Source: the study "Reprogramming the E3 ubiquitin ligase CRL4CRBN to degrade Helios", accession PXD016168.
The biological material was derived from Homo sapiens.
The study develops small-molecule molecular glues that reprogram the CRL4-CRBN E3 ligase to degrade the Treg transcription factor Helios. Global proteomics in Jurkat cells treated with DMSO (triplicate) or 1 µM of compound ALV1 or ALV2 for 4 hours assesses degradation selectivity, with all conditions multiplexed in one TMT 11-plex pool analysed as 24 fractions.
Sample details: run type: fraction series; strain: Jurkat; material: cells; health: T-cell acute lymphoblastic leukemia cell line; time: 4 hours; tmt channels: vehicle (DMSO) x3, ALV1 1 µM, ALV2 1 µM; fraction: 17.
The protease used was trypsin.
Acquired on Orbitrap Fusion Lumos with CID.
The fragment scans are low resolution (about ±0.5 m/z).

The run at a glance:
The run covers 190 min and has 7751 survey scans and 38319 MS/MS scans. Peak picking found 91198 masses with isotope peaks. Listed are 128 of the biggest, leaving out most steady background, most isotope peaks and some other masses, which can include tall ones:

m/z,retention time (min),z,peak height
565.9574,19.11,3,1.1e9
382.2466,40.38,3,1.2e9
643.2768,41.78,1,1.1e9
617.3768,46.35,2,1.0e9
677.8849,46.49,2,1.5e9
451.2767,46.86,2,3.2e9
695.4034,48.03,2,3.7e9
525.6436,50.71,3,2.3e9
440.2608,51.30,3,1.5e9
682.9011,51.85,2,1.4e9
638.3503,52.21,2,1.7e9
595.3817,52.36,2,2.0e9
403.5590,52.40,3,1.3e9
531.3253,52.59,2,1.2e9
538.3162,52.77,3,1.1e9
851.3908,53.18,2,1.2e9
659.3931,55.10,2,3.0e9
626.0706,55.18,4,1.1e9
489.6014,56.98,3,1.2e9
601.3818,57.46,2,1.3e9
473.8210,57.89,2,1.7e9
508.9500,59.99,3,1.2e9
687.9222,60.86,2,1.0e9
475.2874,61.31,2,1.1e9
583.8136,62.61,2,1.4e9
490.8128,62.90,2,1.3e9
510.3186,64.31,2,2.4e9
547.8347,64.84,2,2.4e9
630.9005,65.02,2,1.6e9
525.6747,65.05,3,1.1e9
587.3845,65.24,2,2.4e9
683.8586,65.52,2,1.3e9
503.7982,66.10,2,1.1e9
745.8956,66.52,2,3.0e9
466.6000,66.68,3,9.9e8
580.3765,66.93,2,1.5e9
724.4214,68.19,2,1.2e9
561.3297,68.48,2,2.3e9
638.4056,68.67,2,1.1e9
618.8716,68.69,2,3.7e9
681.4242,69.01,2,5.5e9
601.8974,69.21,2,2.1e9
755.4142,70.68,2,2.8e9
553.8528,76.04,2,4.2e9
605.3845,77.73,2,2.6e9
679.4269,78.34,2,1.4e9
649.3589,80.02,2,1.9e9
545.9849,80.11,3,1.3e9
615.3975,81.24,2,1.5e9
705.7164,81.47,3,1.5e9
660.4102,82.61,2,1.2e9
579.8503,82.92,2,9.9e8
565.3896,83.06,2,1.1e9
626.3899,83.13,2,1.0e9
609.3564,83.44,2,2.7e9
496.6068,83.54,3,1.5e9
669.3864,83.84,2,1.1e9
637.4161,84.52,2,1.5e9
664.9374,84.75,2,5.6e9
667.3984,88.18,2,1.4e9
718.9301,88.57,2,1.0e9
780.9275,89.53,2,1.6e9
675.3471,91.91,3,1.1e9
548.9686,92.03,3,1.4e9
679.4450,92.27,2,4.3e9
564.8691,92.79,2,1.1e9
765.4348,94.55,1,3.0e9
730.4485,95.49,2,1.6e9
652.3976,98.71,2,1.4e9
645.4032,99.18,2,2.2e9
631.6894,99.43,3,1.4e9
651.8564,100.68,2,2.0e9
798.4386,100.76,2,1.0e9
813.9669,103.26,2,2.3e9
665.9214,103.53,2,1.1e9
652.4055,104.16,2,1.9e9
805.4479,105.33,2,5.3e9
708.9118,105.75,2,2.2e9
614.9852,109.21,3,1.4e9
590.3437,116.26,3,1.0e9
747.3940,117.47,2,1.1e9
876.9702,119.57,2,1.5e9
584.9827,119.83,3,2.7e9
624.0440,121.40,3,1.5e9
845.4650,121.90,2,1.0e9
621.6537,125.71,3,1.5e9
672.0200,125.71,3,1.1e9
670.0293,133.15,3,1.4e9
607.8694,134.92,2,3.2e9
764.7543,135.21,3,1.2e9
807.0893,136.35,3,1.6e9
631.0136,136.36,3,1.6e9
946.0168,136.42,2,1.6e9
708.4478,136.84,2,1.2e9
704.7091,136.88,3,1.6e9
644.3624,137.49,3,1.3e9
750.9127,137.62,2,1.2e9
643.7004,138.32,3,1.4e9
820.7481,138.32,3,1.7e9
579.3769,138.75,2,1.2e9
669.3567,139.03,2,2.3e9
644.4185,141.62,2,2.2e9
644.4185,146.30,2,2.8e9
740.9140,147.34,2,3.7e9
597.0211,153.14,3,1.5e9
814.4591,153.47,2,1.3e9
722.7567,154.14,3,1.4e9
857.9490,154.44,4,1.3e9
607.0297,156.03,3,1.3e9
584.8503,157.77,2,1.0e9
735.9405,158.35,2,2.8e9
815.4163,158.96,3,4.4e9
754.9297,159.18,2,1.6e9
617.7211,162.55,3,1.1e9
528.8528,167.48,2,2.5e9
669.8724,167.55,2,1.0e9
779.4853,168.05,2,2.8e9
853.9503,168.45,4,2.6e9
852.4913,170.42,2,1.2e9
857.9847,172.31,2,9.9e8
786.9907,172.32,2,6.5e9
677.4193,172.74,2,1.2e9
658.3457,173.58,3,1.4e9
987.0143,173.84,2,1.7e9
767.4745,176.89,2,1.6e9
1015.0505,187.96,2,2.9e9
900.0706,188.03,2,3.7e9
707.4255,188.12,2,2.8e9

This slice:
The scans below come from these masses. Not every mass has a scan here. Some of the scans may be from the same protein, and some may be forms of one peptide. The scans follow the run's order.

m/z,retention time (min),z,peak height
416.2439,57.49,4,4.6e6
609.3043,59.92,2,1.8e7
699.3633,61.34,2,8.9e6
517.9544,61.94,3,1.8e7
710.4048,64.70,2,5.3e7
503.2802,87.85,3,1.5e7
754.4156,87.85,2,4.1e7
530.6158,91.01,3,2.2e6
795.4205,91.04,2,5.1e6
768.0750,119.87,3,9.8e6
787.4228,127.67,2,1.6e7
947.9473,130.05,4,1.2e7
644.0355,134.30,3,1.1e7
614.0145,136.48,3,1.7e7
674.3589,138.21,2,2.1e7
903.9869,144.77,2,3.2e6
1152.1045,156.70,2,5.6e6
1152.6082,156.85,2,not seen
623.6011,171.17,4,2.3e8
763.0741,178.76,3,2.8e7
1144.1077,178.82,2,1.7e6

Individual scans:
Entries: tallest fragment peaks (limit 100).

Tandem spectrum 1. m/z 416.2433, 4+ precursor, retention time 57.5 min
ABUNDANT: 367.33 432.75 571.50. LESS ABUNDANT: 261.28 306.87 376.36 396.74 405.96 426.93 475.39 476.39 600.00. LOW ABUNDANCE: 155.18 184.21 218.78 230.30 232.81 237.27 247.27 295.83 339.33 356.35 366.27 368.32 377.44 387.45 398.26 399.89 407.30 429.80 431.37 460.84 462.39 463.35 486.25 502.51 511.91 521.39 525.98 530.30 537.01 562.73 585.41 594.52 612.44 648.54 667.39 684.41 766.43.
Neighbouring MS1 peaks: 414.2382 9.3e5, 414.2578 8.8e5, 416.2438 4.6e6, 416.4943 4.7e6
Match: [TMT6plex]-HPGS[Dehydrated]FDVVHVK[TMT6plex] (85%); else something else (15%)
Source protein: Small ribosomal subunit protein eS4, X isoform (RPS4X, P62701) (or a close relative)
Assigned peaks: y1 376.36 | y2 475.39 | y3 612.44 | y3^2 306.87 | y4^2 356.35 | y5^2 405.96 | y6^2 463.35 | y7^2 537.01 | y8^2 571.50 | y9^2 600.00 | y10^2 648.54 | y10^3 432.75 | b1 367.33 | b2^2 232.81 | b3^2 261.28 | b4^2 295.83 | b6^2 426.93 | b7^2 476.39 | b8^2 525.98 | a1 339.33 | b9^3 or y5-H2O^2 396.74 | b1 13C 368.32 | y1 13C 377.44

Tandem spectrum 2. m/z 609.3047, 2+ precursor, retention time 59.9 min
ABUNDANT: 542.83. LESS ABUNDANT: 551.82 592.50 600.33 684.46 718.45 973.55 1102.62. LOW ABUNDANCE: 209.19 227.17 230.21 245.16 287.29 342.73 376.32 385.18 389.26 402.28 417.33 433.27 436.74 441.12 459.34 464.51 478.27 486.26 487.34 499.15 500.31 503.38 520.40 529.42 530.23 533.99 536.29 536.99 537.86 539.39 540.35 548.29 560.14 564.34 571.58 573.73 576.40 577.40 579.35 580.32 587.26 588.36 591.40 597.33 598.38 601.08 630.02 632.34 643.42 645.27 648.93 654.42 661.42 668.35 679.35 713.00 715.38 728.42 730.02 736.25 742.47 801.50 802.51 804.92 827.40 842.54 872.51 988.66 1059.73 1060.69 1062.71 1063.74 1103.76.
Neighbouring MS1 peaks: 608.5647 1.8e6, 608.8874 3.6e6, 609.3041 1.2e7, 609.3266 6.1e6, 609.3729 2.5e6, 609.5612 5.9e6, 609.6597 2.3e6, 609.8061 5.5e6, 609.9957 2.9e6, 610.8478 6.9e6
Match: [TMT6plex]-SWTGGPGTEP (99%)
Source protein: Small integral membrane protein 26 (SMIM26, A0A096LP01)
Assigned peaks: y5 500.31 | b4 661.42 | b5 718.45 | b7 872.51 | b8 973.55 | b9 1102.62 | y2-H2O 227.17 | y4-H2O 385.18 | y6-H2O 539.39 | b4-H2O 643.42 | prec-H2O^2 600.33 | b9 13C 1103.76

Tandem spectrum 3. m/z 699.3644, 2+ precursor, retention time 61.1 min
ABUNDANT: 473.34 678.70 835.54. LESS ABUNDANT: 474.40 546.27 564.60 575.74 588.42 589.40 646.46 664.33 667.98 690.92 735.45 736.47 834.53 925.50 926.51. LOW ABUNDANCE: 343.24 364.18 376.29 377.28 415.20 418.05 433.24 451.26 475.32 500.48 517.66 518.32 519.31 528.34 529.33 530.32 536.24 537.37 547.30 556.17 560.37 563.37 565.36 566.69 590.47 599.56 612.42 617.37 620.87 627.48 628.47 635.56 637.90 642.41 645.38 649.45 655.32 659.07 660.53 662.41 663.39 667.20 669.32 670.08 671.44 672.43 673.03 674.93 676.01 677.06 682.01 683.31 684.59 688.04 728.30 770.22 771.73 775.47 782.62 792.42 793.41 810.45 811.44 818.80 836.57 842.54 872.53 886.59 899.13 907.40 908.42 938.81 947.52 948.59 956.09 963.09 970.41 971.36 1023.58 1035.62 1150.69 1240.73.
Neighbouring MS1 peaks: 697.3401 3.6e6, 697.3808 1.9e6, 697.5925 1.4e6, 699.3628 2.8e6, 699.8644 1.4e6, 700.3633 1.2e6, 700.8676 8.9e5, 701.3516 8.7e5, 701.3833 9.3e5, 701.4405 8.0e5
Match: TFDSIVM[Oxidation]DPK[TMT6plex] (99%)
Source protein: Protein disulfide-isomerase A4 (PDIA4, P13667)
Assigned peaks: y1 376.29 | y2 473.34 | y3 588.42 | y4 735.45 | y5 834.53 | y6 947.52 | y8^2 575.74 | b3 364.18 | b4 451.26 | b6 663.39 | b7 810.45 | b8 925.50 | b4-H2O 433.24 | b5-H2O 546.27 | b6-H2O 645.38 | b7-H2O 792.42 | b8-H2O 907.40 | y1 13C 377.28

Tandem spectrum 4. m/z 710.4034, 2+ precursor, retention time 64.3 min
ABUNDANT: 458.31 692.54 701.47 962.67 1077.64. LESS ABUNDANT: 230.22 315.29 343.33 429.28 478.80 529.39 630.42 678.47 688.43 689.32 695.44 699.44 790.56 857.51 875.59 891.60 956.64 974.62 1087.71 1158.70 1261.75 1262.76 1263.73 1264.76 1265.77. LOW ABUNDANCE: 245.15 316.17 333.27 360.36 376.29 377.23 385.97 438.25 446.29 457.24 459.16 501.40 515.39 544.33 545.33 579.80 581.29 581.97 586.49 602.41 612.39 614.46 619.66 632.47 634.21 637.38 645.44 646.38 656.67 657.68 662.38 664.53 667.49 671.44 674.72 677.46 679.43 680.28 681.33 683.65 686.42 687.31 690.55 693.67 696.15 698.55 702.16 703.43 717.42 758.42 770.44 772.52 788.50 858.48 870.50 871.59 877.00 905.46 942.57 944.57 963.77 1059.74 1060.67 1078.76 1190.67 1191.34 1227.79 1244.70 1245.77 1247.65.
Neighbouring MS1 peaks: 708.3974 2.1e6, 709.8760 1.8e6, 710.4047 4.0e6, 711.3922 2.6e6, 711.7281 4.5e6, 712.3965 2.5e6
Match: [TMT6plex]-IDATSASVLASR (99%)
Source protein: Protein disulfide-isomerase A4 (PDIA4, P13667)
Assigned peaks: y3 333.27 | y5 545.33 | y6 632.47 | y7 703.43 | y8 790.56 | y9 891.60 | y10 962.67 | y11 1077.64 | b1 343.33 | b2 458.31 | b3 529.39 | b4 630.42 | b5 717.42 | b6 788.50 | b7 875.59 | b8 974.62 | b9 1087.71 | b10 1158.70 | b11 1245.77 | y4-NH3 429.28 | y6-H2O 614.46 | y7-NH3 686.42 | y8-H2O 772.52 | y10-H2O 944.57 | b4-H2O 612.39 | b5-H2O 699.44 | b6-H2O 770.44 | b7-H2O 857.51 | b8-H2O 956.64 | b11-H2O 1227.79 | a3 501.40 | a4 602.41 | a1 or y3-H2O 315.29 | prec-H2O^2 701.47 | b2 13C 459.16 | y7-NH3 13C 687.31 | b7-H2O 13C 858.48 | y10 13C 963.77 | y11 13C 1078.76

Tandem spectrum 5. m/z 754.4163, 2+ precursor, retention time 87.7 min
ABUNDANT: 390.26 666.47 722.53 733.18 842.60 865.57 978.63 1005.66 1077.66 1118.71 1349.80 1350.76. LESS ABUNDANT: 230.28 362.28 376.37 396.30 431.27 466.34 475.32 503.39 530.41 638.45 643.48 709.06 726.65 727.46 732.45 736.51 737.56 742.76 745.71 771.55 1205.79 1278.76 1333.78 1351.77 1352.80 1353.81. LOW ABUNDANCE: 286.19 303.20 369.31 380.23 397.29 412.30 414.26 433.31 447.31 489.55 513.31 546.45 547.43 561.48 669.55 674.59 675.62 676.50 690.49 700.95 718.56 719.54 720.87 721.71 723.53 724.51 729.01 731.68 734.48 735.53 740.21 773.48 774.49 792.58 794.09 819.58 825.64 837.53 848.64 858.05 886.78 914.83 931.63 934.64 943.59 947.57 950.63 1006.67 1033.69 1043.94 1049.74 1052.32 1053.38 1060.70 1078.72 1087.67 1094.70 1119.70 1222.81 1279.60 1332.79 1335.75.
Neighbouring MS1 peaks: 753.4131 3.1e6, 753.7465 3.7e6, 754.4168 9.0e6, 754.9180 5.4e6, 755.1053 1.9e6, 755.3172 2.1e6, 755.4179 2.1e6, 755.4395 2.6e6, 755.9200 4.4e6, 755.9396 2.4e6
Match: [TMT6plex]-C[Carbamidomethyl]LYAQLVQQR (99%)
Source protein: Protein ecdysoneless homolog (ECD, O95905)
Assigned peaks: y2 303.20 | y3 431.27 | y4 530.41 | y5 643.48 | y6 771.55 | y7 842.60 | y8 1005.66 | y9 1118.71 | b1 390.26 | b2 503.39 | b3 666.47 | b4 737.56 | b5 865.57 | b6 978.63 | b7 1077.66 | b8 1205.79 | b9 1333.78 | y2-NH3 286.19 | y3-NH3 414.26 | y4-NH3 513.31 | y7-NH3 825.64 | b7-NH3 1060.70 | a1 362.28 | a2 475.32 | a3 638.45 | a5 837.53 | a6 950.63 | a7 1049.74 | prec-H2O^2 745.71 | y8 13C 1006.67 | b7 13C 1078.72 | y9 13C 1119.70

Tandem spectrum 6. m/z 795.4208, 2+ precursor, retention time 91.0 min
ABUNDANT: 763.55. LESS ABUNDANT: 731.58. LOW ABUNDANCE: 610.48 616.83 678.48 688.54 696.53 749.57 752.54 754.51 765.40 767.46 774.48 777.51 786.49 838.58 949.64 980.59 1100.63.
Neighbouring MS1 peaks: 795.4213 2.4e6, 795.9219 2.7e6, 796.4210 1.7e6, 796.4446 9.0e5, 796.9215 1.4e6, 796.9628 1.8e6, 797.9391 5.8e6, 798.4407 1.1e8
Match: [TMT6plex]-M[Oxidation]IFDVESM[Oxidation]K[TMT6plex] (90%)
Source protein: Poly [ADP-ribose] polymerase 1 (PARP1, P09874)
Assigned peaks: y3 610.48 | y5 838.58 | b4 752.54 | b6 980.59

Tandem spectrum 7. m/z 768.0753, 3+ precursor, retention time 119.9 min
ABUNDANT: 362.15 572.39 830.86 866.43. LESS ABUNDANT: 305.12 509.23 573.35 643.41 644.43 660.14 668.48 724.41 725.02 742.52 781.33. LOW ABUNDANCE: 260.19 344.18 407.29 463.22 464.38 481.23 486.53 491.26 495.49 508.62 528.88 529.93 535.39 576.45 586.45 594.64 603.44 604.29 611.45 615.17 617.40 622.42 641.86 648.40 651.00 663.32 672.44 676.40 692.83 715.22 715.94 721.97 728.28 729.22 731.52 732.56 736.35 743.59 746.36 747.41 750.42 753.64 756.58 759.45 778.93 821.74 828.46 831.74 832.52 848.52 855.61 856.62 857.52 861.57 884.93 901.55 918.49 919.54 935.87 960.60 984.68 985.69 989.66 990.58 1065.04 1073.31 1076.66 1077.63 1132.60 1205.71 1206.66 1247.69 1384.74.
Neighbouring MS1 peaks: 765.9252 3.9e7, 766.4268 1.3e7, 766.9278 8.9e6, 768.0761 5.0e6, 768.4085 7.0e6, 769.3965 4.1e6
Match: [TMT6plex]-SALNSESASELELVAPTQAR (99%)
Source protein: PEX5-related protein (PEX5L, Q8IYB4)
Assigned peaks: y5 572.39 | y6 643.41 | y7 742.52 | y8 855.61 | y13^2 692.83 | b8 989.66 | b11^2 660.14 | b13^2 781.33 | b14^2 830.86 | b15^2 866.43 | b12^2 or y7-H2O 724.41 | y5 13C 573.35 | y6 13C 644.43 | y7 13C 743.59 | y8 13C 856.62 | b8 13C 990.58

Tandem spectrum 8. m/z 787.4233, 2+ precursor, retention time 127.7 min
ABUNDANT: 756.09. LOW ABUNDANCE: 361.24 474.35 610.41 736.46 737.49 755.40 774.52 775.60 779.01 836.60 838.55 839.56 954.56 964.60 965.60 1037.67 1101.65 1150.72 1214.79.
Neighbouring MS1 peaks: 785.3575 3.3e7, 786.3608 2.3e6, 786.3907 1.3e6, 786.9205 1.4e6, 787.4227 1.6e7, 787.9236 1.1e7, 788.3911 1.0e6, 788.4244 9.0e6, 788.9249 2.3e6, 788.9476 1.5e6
Compared with scan 6, the neutral mass is about 15.99 Da lighter. Shared peaks include that scan's y3 and y5. Moved by the same mass: that scan's b4 to 736.46, b6 to 964.60.
Match: [TMT6plex]-MIFDVESM[Oxidation]K[TMT6plex] (90%)
Source protein: Poly [ADP-ribose] polymerase 1 (PARP1, P09874)
Assigned peaks: y3 610.41 | y5 838.55 | b1 361.24 | b2 474.35 | b4 736.46 | b6 964.60

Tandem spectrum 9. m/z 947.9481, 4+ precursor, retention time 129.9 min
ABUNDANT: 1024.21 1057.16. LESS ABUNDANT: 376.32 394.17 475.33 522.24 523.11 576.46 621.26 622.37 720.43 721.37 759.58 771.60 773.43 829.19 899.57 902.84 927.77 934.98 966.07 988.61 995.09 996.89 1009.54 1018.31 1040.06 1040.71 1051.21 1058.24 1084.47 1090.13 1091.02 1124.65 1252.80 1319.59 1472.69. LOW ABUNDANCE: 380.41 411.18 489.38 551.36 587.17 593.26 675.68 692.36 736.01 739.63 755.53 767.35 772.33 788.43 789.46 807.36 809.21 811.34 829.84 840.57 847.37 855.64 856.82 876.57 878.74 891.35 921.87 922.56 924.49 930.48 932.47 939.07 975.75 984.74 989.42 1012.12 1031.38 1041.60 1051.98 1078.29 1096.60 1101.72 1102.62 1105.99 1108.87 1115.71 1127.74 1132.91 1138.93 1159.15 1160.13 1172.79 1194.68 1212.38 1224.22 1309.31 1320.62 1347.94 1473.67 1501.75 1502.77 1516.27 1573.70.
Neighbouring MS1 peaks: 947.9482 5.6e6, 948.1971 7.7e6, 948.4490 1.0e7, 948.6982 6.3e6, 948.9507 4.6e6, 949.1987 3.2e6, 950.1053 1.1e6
Match: unassigned

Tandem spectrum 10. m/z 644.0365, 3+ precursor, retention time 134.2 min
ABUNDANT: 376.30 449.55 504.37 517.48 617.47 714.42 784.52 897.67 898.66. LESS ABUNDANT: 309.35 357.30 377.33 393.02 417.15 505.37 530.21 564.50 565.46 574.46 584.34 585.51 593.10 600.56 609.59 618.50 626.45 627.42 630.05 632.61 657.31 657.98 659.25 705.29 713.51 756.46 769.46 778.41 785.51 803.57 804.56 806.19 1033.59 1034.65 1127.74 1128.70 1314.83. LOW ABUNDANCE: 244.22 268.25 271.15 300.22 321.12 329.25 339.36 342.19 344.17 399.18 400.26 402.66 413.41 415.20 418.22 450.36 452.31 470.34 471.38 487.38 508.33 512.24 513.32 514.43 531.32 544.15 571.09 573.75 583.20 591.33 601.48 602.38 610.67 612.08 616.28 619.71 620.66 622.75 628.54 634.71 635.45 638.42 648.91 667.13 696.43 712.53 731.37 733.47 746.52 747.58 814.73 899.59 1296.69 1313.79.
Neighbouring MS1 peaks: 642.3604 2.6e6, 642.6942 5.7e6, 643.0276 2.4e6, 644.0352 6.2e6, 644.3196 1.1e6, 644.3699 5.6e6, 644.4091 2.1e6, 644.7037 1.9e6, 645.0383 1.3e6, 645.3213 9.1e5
Match: [TMT6plex]-VAAIEALNDGELQK[TMT6plex] picked at isotope +1 (90%)
Source protein: Putative protein FAM10A4 (ST13P4, Q8IZP2) (or a close relative)
Assigned peaks: y1 376.30 | y2 504.37 | y3 617.47 | y3^2 309.35 | y4 746.52 | y5 803.57 | y8^2 573.75 | b1 329.25 | b2 400.26 | b3 471.38 | b5^2 357.30 | b6 784.52 | b7 897.67 | b7^2 449.55 | b11^2 657.31 | y2-NH3 487.38 | y8-NH3 1128.70 | b5 or b12^2 713.51 | y12-H2O^2 or a6 756.46 | y1 13C 377.33 | y2 13C 505.37 | y3 13C 618.50

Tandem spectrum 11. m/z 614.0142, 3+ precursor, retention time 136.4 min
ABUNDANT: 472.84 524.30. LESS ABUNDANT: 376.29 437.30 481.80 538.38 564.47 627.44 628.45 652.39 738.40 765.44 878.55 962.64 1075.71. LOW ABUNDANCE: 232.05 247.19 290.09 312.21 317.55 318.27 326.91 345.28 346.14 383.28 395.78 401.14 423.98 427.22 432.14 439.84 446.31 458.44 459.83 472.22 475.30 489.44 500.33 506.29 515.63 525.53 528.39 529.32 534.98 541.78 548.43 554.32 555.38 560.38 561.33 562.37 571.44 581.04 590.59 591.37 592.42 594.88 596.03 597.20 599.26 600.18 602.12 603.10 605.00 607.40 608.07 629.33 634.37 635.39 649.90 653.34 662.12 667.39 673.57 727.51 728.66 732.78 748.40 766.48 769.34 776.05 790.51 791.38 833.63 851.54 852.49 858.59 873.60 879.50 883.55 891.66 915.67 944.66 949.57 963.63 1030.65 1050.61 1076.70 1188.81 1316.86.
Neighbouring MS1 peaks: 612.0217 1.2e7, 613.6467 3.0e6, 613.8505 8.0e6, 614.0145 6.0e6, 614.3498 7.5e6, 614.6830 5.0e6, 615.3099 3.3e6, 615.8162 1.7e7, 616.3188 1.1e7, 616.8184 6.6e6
Match: [TMT6plex]-NLAVYTALLQPHDR (99%)
Source protein: Serine hydroxymethyltransferase, mitochondrial (SHMT2, P34897)
Assigned peaks: y2 290.09 | y3 427.22 | y4 524.30 | y5 652.39 | y6 765.44 | y6^2 383.28 | y7 878.55 | y7^2 439.84 | y8 949.57 | y8^2 475.30 | y9 1050.61 | b3 528.39 | b4 627.44 | b5 790.51 | b6 891.66 | b6^2 446.31 | b7 962.64 | b7^2 481.80 | b8 1075.71 | b8^2 538.38 | b9 1188.81 | b9^2 594.88 | b10 1316.86 | b12^2 776.05 | b13^2 833.63 | y5-H2O 634.37 | y5-NH3 635.39 | b6-H2O 873.60 | b7-H2O 944.66 | b7-H2O^2 472.84 | y5 13C 653.34 | y6 13C 766.48 | b5 13C 791.38 | y7 13C 879.50 | b7 13C 963.63 | b8 13C 1076.70

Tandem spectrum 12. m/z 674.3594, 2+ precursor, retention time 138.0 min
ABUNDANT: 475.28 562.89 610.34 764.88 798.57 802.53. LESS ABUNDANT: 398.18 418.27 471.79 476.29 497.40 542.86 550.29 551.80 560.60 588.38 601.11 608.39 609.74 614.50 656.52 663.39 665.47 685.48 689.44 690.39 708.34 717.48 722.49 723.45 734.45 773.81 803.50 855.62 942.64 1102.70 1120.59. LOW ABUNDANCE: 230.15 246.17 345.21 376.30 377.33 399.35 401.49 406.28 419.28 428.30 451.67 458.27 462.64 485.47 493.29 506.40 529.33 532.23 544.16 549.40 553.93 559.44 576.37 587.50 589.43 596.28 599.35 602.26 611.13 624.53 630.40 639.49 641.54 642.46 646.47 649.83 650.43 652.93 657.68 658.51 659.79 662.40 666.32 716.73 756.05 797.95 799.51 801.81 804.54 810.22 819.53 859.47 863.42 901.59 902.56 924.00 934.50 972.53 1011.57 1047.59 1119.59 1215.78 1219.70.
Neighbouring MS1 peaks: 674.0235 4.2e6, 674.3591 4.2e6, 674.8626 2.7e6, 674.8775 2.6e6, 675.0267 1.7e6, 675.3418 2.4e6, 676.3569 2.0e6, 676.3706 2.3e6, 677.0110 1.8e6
Match: [TMT6plex]-AALEALGSC[Carbamidomethyl]LN (99%)
Source protein: Serine hydroxymethyltransferase, mitochondrial (SHMT2, P34897)
Assigned peaks: y2 246.17 | y3 406.28 | y4 493.29 | y5 550.29 | y6 663.39 | y7 734.45 | y8 863.42 | y10 1047.59 | b3 485.47 | b4 614.50 | b5 685.48 | b6 798.57 | b7 855.62 | b8 942.64 | b9 1102.70 | b10 1215.78 | y4-H2O 475.28 | y5-H2O 532.23 | y7-NH3 717.48 | prec-H2O^2 665.47 | b6 13C 799.51

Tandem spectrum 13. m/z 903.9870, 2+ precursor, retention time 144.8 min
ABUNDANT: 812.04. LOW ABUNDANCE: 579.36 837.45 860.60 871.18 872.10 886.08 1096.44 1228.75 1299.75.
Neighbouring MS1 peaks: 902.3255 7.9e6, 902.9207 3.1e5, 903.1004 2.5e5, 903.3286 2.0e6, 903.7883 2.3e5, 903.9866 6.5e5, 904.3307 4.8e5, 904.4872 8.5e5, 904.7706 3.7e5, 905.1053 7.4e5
Match: IAPPEAPVTGYMFGK[TMT6plex] (90%)
Source protein: Poly [ADP-ribose] polymerase 1 (PARP1, P09874)
Assigned peaks: y9 1228.75 | y13^2 812.04 | b6 579.36

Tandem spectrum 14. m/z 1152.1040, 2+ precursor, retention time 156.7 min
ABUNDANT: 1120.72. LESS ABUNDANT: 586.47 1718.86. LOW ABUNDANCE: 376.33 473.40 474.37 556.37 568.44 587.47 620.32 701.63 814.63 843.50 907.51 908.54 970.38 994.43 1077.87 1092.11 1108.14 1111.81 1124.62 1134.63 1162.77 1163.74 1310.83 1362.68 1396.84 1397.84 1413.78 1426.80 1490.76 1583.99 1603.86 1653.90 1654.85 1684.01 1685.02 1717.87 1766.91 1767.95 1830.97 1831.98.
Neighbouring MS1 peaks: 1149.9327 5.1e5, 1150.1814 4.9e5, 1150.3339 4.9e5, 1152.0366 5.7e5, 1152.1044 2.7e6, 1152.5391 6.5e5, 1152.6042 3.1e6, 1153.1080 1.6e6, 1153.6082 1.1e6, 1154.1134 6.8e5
Match: [TMT6plex]-M[Oxidation]QDTSVSFGYQLDLPK[TMT6plex] (90%)
Source protein: Mitochondrial import receptor subunit TOM40 homolog (TOMM40, O96008)
Assigned peaks: y1 376.33 | y2 473.40 | y3 586.47 | y5 814.63 | y10 1396.84 | y13 1684.01 | b3 620.32 | b6 907.51 | b13 1717.87 | b14 1830.97 | y3-H2O 568.44 | b8-NH3 1124.62 | y2 13C 474.37 | y3 13C 587.47 | b6 13C 908.54

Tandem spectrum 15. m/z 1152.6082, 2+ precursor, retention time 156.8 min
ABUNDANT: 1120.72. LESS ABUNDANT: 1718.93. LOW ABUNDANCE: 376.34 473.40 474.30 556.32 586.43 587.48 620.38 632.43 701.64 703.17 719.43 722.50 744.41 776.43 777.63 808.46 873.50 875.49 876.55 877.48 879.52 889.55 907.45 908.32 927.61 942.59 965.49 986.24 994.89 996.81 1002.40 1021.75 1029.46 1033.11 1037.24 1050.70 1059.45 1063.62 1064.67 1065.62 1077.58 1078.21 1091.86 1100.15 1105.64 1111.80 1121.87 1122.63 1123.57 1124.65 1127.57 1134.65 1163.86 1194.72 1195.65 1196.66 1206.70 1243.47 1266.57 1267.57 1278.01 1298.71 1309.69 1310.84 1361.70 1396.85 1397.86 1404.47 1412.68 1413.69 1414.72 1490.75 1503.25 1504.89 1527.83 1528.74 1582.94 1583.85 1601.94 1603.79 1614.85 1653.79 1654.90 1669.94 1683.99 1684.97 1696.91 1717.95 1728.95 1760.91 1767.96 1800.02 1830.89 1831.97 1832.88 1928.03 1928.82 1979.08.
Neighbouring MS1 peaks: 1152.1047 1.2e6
Match: [TMT6plex]-M[Oxidation]QDTSVSFGYQLDLPK[TMT6plex] picked at isotope +1 (85%); else [TMT6plex]-M[Oxidation]QDTSVSFGYQ[Deamidated]LDLPK[TMT6plex] (5%)
Source protein: Mitochondrial import receptor subunit TOM40 homolog (TOMM40, O96008)
Assigned peaks (top candidate): y1 376.34 | y2 473.40 | y3 586.43 | y4 701.64 | y10 1396.85 | b3 620.38 | b13 1717.95 | y2 13C 474.30 | y3 13C 587.48

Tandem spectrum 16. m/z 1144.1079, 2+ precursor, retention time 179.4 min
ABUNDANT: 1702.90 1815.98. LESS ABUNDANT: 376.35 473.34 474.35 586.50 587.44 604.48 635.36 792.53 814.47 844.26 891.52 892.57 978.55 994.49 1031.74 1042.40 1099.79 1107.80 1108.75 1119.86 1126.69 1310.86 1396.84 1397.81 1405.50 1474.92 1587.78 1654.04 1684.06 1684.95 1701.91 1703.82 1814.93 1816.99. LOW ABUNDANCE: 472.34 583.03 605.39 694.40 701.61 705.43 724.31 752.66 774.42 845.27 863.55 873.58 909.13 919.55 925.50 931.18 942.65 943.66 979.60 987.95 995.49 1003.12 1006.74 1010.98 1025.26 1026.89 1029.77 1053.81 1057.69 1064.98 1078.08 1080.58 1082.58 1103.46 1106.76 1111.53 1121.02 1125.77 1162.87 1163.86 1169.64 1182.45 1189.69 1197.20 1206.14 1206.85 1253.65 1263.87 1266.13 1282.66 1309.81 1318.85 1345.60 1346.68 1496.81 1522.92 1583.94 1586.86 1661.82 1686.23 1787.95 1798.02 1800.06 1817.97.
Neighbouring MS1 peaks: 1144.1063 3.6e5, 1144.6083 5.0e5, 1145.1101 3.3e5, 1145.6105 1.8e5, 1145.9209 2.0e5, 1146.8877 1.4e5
Relative to scan 14, the neutral mass is about 15.99 Da lighter. The peaks in common include scan 14's y1, y2, y3, y5, y10 and y13. Shifted by that mass: that scan's b3 to 604.48, b6 to 891.52, b13 to 1701.91, b14 to 1814.93.
Match: [TMT6plex]-MQDTSVSFGYQLDLPK[TMT6plex] (99%)
Source protein: Mitochondrial import receptor subunit TOM40 homolog (TOMM40, O96008)
Assigned peaks: y1 376.35 | y2 473.34 | y3 586.50 | y4 701.61 | y5 814.47 | y6 942.65 | y8 1162.87 | y9 1309.81 | y10 1396.84 | y13 1684.06 | b3 604.48 | b4 705.43 | b5 792.53 | b6 891.52 | b7 978.55 | b10 1345.60 | b12 1586.86 | b13 1701.91 | b14 1814.93 | b2-NH3 472.34 | b5-H2O 774.42 | b6-H2O 873.58 | b14-NH3 1798.02 | a6 863.55 | y2 13C 474.35 | y3 13C 587.44 | b3 13C 605.39 | b6 13C 892.57 | b7 13C 979.60 | b10 13C 1346.68

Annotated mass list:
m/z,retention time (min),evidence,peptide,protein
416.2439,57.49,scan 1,[TMT6plex]-HPGS[Dehydrated]FDVVHVK[TMT6plex],RPS4X (or a close relative)
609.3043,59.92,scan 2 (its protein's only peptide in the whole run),[TMT6plex]-SWTGGPGTEP,SMIM26 (rests on one peptide)
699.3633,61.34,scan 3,TFDSIVM[Oxidation]DPK[TMT6plex],PDIA4
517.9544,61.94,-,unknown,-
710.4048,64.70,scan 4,[TMT6plex]-IDATSASVLASR,PDIA4
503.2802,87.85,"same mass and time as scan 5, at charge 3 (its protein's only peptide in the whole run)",[TMT6plex]-C[Carbamidomethyl]LYAQLVQQR,ECD (rests on one peptide)
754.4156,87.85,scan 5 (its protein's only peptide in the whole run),[TMT6plex]-C[Carbamidomethyl]LYAQLVQQR,ECD (rests on one peptide)
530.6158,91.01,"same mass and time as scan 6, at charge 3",[TMT6plex]-M[Oxidation]IFDVESM[Oxidation]K[TMT6plex],PARP1
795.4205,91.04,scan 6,[TMT6plex]-M[Oxidation]IFDVESM[Oxidation]K[TMT6plex],PARP1
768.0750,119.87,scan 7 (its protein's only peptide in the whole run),[TMT6plex]-SALNSESASELELVAPTQAR,PEX5L (rests on one peptide)
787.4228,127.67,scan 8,[TMT6plex]-MIFDVESM[Oxidation]K[TMT6plex],PARP1
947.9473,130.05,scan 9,unknown,-
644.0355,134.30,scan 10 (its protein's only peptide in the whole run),[TMT6plex]-VAAIEALNDGELQK[TMT6plex] picked at isotope +1,ST13P4 (or a close relative) (rests on one peptide)
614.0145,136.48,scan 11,[TMT6plex]-NLAVYTALLQPHDR,SHMT2
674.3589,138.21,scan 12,[TMT6plex]-AALEALGSC[Carbamidomethyl]LN,SHMT2
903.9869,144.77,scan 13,IAPPEAPVTGYMFGK[TMT6plex],PARP1
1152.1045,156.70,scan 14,[TMT6plex]-M[Oxidation]QDTSVSFGYQLDLPK[TMT6plex],TOMM40
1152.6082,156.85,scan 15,[TMT6plex]-M[Oxidation]QDTSVSFGYQLDLPK[TMT6plex] picked at isotope +1,TOMM40
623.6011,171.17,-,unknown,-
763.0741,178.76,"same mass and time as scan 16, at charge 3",[TMT6plex]-MQDTSVSFGYQLDLPK[TMT6plex],TOMM40
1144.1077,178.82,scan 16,[TMT6plex]-MQDTSVSFGYQLDLPK[TMT6plex],TOMM40

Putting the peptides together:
- Scans 3 and 4: 2 peptides of Protein disulfide-isomerase A4 (PDIA4, P13667). These scans cover residues 120-131 and 534-543 of its 645 residues.
- Scans 6, 8 and 13: 2 peptides of Poly [ADP-ribose] polymerase 1 (PARP1, P09874). These scans cover residues 675-683 and 879-893 of its 1014 residues.
- Scans 11 and 12: 2 peptides of Serine hydroxymethyltransferase, mitochondrial (SHMT2, P34897). These scans cover residues 83-93 and 147-160 of its 504 residues.